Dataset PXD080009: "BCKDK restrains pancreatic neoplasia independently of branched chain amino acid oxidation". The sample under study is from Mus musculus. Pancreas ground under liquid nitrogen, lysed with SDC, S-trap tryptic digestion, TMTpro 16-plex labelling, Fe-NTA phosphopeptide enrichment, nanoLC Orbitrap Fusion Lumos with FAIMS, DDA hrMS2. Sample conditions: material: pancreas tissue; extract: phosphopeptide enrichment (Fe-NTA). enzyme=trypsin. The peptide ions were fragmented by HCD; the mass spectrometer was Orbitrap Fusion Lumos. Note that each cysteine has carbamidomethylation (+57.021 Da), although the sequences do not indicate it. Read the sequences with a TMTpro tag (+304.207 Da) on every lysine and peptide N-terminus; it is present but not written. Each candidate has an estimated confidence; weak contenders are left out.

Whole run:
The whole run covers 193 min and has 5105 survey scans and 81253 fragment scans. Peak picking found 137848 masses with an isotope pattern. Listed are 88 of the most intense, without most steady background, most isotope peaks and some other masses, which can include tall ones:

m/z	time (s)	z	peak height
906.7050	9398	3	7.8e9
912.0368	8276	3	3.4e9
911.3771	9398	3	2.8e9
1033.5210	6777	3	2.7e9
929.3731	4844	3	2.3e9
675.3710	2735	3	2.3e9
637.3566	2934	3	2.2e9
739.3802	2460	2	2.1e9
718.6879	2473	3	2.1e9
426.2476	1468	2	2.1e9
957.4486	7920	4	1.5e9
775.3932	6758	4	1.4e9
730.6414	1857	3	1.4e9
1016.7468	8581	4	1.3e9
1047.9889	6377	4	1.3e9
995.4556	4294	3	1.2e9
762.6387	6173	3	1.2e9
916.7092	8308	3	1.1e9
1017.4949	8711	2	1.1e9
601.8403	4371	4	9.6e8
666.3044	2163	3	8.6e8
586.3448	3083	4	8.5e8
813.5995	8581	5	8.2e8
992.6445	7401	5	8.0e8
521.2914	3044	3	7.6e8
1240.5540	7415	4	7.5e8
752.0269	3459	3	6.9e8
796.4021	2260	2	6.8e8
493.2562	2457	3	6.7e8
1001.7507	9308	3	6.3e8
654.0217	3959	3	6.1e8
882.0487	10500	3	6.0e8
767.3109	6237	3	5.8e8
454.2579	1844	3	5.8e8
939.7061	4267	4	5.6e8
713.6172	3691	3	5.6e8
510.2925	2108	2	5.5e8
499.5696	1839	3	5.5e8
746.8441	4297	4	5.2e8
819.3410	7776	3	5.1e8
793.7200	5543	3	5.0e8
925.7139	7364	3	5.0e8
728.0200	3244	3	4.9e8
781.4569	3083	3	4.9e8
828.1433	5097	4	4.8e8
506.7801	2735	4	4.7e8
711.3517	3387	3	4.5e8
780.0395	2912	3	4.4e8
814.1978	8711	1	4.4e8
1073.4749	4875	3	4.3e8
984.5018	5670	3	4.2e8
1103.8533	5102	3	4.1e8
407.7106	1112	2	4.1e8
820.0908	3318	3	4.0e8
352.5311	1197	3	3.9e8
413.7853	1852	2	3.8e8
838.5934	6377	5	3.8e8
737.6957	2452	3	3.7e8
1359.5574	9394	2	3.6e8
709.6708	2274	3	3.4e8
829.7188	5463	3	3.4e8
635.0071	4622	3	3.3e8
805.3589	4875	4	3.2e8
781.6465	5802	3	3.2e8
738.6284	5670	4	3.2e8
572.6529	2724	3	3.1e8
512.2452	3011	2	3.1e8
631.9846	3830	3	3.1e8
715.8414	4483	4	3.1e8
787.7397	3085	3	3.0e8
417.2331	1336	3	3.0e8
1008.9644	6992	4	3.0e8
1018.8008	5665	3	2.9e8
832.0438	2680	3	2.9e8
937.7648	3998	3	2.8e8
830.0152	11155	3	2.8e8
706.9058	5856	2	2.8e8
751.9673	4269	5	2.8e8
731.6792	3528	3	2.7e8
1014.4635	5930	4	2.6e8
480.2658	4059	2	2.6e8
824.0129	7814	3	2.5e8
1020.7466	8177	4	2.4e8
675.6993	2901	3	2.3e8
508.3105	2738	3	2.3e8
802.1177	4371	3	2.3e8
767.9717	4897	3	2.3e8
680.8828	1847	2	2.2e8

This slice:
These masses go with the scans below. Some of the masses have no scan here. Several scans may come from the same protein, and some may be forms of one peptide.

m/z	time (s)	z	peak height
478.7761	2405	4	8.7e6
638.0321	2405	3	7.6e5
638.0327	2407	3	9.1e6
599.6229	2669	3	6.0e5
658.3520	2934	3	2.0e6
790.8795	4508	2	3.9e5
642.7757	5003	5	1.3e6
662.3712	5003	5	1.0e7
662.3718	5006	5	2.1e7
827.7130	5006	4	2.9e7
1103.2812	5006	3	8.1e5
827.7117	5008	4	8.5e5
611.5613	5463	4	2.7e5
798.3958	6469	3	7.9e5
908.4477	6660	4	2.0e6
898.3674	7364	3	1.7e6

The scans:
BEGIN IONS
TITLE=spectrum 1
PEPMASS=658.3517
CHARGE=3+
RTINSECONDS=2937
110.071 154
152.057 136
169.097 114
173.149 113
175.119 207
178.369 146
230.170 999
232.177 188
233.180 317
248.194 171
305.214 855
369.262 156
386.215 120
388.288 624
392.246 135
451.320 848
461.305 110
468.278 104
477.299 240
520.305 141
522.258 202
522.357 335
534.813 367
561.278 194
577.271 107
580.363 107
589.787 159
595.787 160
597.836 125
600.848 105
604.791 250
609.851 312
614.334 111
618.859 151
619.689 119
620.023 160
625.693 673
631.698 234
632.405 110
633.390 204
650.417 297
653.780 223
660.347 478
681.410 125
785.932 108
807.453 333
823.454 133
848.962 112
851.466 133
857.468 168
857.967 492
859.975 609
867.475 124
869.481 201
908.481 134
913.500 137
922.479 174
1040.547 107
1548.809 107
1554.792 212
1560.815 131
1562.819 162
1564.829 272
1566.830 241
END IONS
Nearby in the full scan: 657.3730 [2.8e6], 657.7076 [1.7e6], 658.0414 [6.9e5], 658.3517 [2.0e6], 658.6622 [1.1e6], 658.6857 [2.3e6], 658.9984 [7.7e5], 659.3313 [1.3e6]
Sequence: KTDDGS[Phospho]TEK 0.99
From: Scaffold attachment factor B1 (Safb, D3YXK2)
Assigned peaks: {"305.214": "cleaved tag", "369.262": "b(1)++", "451.320": "y(1)", "477.299": "b(3)++", "534.813": "b(4)++", "580.363": "y(2)", "597.836": "b(6)-H3PO4++", "625.693": "parent-H3PO4+++", "681.410": "y(3)", "807.453": "y(5)-H3PO4", "922.479": "y(6)-H3PO4"}

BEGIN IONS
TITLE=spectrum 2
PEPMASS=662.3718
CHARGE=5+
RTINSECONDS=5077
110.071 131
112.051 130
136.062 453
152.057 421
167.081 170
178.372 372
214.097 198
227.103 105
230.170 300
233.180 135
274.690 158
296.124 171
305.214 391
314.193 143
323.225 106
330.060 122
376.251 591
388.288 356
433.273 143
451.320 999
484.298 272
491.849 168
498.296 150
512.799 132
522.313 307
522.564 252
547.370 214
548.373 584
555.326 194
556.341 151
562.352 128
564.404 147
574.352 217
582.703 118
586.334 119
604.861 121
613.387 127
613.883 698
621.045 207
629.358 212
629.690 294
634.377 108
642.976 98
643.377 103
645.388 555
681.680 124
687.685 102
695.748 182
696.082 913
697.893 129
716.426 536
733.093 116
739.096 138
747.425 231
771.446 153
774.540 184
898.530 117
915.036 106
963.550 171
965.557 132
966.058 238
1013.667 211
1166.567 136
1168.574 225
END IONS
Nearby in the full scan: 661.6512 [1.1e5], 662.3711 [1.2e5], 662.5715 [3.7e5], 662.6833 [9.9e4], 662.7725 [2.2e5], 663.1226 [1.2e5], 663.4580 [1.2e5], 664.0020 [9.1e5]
Sequence: APTAALS[Phospho]PEPQDSKEDVKK 0.98
From: Scaffold attachment factor B1 (Safb, D3YXK2) (or a close relative)
Assigned peaks: {"305.214": "cleaved tag", "376.251": "b(1)", "451.320": "y(1)", "491.849": "y(3)++", "556.341": "b(3)-H2O", "574.352": "b(3)", "582.703": "y(7)+++", "613.883": "y(5)++", "621.045": "y(8)+++", "645.388": "b(4)", "696.082": "y(10)+++", "716.426": "b(5)", "739.096": "y(11)+++", "771.446": "y(12)+++", "898.530": "b(7)-H3PO4"}

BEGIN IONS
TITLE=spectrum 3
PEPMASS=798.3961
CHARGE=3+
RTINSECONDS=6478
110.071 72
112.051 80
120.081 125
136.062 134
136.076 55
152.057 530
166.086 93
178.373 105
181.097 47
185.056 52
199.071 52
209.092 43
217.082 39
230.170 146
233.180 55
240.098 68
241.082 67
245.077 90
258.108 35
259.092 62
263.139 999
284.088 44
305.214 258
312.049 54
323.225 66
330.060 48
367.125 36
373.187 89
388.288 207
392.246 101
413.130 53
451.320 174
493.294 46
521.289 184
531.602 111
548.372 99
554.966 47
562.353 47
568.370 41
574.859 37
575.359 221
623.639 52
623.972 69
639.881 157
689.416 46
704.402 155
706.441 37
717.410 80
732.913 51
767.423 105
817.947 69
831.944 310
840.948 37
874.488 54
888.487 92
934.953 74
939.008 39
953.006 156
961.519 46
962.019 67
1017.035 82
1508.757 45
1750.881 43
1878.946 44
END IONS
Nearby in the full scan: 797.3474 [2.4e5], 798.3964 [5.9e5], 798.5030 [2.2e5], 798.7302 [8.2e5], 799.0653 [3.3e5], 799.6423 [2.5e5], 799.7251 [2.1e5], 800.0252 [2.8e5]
Sequence: SEPVKEEGS[Phospho]ELEQPF 0.99
From: Scaffold attachment factor B1 (Safb, D3YXK2) (or a close relative)
Assigned peaks: {"120.081": "immonium F", "166.086": "y(1)", "240.098": "int(EQ-H2O)", "241.082": "int(EE-H2O)", "258.108": "int(EQ)", "259.092": "int(EE)", "263.139": "y(2)", "305.214": "cleaved tag", "373.187": "y(3)-H2O", "392.246": "b(1)", "493.294": "a(2)", "521.289": "b(2)", "562.353": "int(KE)", "575.359": "b(5)++", "639.881": "b(6)++", "689.416": "a(4)", "704.402": "b(7)++", "717.410": "b(4)", "732.913": "b(8)++", "767.423": "b(9)-H3PO4++", "831.944": "b(10)-H3PO4++", "888.487": "b(11)-H3PO4++", "953.006": "b(12)-H3PO4++", "1017.035": "b(13)-H3PO4++"}

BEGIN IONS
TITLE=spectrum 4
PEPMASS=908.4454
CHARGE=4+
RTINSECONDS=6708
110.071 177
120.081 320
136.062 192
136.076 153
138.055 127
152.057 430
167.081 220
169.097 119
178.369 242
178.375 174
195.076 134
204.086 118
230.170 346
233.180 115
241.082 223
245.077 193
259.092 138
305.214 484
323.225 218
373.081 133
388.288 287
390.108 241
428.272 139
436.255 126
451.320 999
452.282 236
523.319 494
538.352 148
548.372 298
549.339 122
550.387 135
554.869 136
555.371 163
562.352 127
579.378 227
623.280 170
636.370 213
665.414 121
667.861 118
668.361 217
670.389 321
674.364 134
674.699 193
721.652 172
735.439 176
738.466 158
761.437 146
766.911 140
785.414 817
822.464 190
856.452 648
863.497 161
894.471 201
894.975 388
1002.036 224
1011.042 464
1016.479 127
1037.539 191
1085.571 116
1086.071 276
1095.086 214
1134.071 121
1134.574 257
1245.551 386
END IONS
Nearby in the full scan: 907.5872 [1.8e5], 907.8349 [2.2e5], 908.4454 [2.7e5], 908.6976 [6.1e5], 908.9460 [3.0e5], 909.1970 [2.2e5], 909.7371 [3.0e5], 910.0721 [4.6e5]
Sequence: FAFDACNDVPAPPKESSAS[Phospho]EGADQK 0.40; FAFDACNDVPAPPKESS[Phospho]ASEGADQK 0.30; FAFDACNDVPAPPKES[Phospho]SASEGADQK 0.30
From: Scaffold attachment factor B1 (Safb, D3YXK2) (or a close relative)
Assigned peaks (first sequence): {"120.081": "immonium F", "305.214": "cleaved tag", "390.108": "int(CND)", "451.320": "y(1)", "452.282": "b(1)", "523.319": "b(2)", "562.352": "y(2)-NH3", "579.378": "y(2)", "670.389": "b(3)", "785.414": "b(4)", "822.464": "y(5)", "856.452": "b(5)", "1011.042": "y(14)-H3PO4++", "1016.479": "b(6)", "1095.086": "y(16)-H3PO4++", "1134.574": "b(15)++", "1245.551": "b(8)"}

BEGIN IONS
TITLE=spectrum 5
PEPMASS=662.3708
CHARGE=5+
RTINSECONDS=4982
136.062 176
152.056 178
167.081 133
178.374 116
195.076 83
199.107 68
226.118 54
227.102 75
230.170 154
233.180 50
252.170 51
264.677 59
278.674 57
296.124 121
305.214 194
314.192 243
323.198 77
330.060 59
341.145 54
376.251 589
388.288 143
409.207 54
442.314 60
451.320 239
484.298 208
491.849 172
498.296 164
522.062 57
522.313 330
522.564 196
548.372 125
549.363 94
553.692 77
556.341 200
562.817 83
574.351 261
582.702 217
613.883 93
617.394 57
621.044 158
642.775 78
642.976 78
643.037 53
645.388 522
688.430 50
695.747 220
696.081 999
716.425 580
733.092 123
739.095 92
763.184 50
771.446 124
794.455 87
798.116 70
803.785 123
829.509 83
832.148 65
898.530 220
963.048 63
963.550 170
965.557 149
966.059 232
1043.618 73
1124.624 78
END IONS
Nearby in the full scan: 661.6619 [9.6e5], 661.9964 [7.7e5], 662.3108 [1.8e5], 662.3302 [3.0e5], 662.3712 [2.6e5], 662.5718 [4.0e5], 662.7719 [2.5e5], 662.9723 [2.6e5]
Same precursor as scan 2, but 2 min earlier. Shared peaks include scan 2's y(1), y(3)++, y(5)++, y(7)+++, y(8)+++, y(10)+++, y(11)+++ and y(12)+++.
Sequence: APTAALS[Phospho]PEPQDSKEDVKK 0.99
From: Scaffold attachment factor B1 (Safb, D3YXK2) (or a close relative)
Assigned peaks: {"199.107": "int(PT)", "226.118": "int(PQ)", "227.102": "int(PE)", "305.214": "cleaved tag", "341.145": "int(PQD)", "376.251": "b(1)", "442.314": "y(2)++", "451.320": "y(1)", "491.849": "y(3)++", "549.363": "y(4)++", "553.692": "y(6)+++", "556.341": "b(3)-H2O", "574.351": "b(3)", "582.702": "y(7)+++", "613.883": "y(5)++", "617.394": "a(4)", "621.044": "y(8)+++", "642.775": "parent-H3PO4^5", "642.976": "parent-H3PO4^5 13C", "645.388": "b(4)", "688.430": "a(5)", "696.081": "y(10)+++", "716.425": "b(5)", "739.095": "y(11)+++", "771.446": "y(12)+++", "829.509": "b(6)", "898.530": "b(7)-H3PO4", "1043.618": "y(10)++", "1124.624": "b(9)-H3PO4"}

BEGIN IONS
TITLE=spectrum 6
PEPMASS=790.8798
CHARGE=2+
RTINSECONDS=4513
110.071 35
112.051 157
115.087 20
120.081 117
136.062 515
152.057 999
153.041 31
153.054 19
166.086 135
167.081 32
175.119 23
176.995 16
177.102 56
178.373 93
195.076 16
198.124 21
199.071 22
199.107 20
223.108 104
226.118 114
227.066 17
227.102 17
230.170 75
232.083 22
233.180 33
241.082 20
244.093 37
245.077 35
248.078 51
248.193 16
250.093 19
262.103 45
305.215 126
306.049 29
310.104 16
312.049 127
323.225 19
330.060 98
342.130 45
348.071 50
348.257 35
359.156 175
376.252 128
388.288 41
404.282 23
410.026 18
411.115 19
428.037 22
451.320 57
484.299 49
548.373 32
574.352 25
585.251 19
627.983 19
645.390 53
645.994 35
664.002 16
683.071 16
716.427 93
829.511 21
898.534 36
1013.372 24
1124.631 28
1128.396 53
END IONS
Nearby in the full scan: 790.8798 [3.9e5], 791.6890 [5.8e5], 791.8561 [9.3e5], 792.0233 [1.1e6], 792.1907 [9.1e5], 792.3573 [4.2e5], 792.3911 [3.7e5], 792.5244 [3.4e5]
Against scan 5, the neutral mass is about 1727.07 Da lighter. The peaks in common include that scan's b(1), b(3), b(4), b(5) and b(6).
Sequence: APTAALS[Phospho]PEPQD 0.99
From: Scaffold attachment factor B1 (Safb, D3YXK2) (or a close relative)
Assigned peaks: {"244.093": "y(2)-H2O", "245.077": "y(2)-NH3", "262.103": "y(2)", "305.215": "cleaved tag", "342.130": "y(3)-NH3", "348.257": "a(1)", "359.156": "y(3)", "376.252": "b(1)", "574.352": "b(3)", "585.251": "y(5)", "645.390": "b(4)", "716.427": "b(5)", "829.511": "b(6)", "898.534": "b(7)-H3PO4", "1124.631": "b(9)-H3PO4"}

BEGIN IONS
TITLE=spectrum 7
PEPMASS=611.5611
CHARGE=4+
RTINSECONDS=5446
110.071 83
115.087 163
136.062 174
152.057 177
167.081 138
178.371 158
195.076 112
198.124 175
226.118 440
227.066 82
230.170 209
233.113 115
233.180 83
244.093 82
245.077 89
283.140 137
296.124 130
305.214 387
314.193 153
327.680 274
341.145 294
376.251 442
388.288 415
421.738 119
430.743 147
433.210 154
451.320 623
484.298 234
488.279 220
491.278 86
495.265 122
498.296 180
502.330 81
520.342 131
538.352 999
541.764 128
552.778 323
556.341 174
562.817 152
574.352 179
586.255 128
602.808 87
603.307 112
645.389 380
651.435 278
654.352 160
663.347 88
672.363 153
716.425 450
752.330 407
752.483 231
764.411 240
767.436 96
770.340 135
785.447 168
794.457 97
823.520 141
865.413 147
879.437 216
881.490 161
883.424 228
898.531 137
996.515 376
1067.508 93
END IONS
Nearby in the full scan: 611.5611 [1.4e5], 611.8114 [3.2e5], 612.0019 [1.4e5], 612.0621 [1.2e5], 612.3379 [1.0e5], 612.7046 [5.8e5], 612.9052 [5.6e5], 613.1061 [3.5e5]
Against scan 6, the neutral mass is about 862.47 Da heavier. Shared peaks include that scan's b(1), b(3), b(4) and b(5).
Sequence: APTAALS[Phospho]PEPQDSKEDV 0.98
From: Scaffold attachment factor B1 (Safb, D3YXK2) (or a close relative)
Assigned peaks: {"233.113": "y(2)", "305.214": "cleaved tag", "376.251": "b(1)", "556.341": "b(3)-H2O", "574.352": "b(3)", "602.808": "y(8)-NH3++", "603.307": "y(8)-NH3++ 13C", "645.389": "b(4)", "716.425": "b(5)", "794.457": "y(4)", "881.490": "y(5)", "898.531": "b(7)-H3PO4", "996.515": "b(7)"}

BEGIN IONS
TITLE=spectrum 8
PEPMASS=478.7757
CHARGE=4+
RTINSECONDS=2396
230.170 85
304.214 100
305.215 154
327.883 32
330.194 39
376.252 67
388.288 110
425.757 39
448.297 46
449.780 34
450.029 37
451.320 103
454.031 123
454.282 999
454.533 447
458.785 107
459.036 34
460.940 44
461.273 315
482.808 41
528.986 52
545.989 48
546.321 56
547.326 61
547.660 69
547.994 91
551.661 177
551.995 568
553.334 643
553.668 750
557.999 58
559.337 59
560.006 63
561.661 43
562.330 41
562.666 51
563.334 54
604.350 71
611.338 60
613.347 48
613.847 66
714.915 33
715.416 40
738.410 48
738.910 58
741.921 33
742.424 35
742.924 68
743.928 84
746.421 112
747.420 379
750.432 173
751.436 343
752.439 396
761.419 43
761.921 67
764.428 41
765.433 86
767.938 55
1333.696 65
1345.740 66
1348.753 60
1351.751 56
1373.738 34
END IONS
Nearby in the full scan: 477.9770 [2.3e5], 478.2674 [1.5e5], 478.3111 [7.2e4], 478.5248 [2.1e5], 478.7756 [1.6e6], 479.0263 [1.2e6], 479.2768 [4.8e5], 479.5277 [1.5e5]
Sequence: ASKS[Phospho]QDRK 0.85; AS[Phospho]KSQDRK 0.10
From: Scaffold attachment factor B1 (Safb, D3YXK2)
Assigned peaks (first sequence): {"304.214": "y(2)++", "305.215": "cleaved tag", "376.252": "b(1)", "425.757": "y(4)++", "448.297": "b(3)++", "451.320": "y(1)", "454.282": "parent-H3PO4++++", "454.533": "parent-H3PO4++++ 13C", "482.808": "b(4)-H3PO4++", "604.350": "b(6)-H3PO4++"}

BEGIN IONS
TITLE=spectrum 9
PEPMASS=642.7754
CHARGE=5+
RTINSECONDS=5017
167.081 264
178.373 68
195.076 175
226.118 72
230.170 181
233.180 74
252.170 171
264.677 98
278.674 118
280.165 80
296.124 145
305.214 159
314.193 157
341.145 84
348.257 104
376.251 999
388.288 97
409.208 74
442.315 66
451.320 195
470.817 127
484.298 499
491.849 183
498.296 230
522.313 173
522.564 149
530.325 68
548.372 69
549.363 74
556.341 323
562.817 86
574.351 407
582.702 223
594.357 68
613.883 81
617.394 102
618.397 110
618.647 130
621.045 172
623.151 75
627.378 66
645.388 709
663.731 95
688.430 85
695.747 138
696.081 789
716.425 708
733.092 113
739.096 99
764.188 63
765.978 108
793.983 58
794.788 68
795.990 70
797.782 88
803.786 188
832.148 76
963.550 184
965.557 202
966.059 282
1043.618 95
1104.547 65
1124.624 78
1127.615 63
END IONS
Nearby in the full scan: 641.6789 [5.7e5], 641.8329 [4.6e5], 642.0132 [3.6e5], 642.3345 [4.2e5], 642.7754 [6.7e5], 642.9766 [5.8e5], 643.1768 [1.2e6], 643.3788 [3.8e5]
Sequence: no peptide assigned

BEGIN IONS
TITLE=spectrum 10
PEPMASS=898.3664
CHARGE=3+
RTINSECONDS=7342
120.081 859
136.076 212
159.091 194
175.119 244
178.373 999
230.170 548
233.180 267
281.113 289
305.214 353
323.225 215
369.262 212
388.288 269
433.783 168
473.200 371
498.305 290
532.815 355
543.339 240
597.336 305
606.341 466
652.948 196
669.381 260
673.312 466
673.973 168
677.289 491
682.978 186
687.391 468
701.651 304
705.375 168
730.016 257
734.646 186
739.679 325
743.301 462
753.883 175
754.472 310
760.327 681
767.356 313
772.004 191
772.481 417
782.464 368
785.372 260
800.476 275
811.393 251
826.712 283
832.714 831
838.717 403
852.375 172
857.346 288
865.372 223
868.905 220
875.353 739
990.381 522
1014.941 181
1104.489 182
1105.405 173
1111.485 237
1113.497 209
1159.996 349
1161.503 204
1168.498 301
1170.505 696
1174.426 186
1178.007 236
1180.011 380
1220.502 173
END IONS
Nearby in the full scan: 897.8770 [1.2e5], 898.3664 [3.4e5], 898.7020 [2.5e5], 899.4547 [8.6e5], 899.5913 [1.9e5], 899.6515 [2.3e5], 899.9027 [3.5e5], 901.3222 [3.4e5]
Sequence: unknown

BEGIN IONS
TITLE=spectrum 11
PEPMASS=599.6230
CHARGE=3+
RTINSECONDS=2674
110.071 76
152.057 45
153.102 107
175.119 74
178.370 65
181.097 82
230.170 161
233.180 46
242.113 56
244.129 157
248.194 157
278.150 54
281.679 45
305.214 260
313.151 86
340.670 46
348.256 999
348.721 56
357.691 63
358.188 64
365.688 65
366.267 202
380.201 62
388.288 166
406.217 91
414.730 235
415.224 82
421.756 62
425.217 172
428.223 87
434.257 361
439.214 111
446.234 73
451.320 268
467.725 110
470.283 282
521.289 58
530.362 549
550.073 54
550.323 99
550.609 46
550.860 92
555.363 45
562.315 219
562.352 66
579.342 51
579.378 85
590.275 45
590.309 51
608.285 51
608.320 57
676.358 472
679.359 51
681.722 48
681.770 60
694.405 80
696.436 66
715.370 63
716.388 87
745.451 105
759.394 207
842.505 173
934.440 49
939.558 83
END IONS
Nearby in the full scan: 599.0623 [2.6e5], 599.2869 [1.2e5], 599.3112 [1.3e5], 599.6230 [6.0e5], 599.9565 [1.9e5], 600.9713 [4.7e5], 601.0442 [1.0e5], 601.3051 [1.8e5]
Sequence: ESSAS[Phospho]EGADQK 0.90
From: Scaffold attachment factor B1 (Safb, D3YXK2) (or a close relative)
Assigned peaks: {"281.679": "y(2)-NH3++", "305.214": "cleaved tag", "434.257": "b(1)", "451.320": "y(1)", "521.289": "b(2)", "562.352": "y(2)-NH3", "579.378": "y(2)", "590.309": "b(3)-H2O", "608.320": "b(3)", "679.359": "b(4)", "694.405": "y(3)", "934.440": "b(7)-H3PO4"}

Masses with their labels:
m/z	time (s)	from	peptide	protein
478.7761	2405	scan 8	ASKS[Phospho]QDRK (site uncertain)	Safb
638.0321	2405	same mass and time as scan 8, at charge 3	ASKS[Phospho]QDRK (site uncertain)	Safb
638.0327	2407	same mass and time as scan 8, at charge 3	ASKS[Phospho]QDRK (site uncertain)	Safb
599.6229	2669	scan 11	ESSAS[Phospho]EGADQK	Safb (or a close relative)
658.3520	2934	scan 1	KTDDGS[Phospho]TEK	Safb
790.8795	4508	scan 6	APTAALS[Phospho]PEPQD	Safb (or a close relative)
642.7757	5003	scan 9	unlabelled	-
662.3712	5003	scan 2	APTAALS[Phospho]PEPQDSKEDVKK	Safb (or a close relative)
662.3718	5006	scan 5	APTAALS[Phospho]PEPQDSKEDVKK	Safb (or a close relative)
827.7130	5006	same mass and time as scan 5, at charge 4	APTAALS[Phospho]PEPQDSKEDVKK	Safb (or a close relative)
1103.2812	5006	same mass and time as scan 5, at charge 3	APTAALS[Phospho]PEPQDSKEDVKK	Safb (or a close relative)
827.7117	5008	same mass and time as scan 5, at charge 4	APTAALS[Phospho]PEPQDSKEDVKK	Safb (or a close relative)
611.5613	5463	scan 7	APTAALS[Phospho]PEPQDSKEDV	Safb (or a close relative)
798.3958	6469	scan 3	SEPVKEEGS[Phospho]ELEQPF	Safb (or a close relative)
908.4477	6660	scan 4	FAFDACNDVPAPPKESSAS[Phospho]EGADQK (site uncertain)	Safb (or a close relative)
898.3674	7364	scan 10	unlabelled	-

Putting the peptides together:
- Scans 1, 2, 3, 4, 5, 6, 7, 8 and 11: 8 peptides of Scaffold attachment factor B1 (Safb, D3YXK2). These scans cover residues 227-241, 360-403, 549-557 and 608-615 of its 937 residues. 6 of the peptides could also come from a close relative.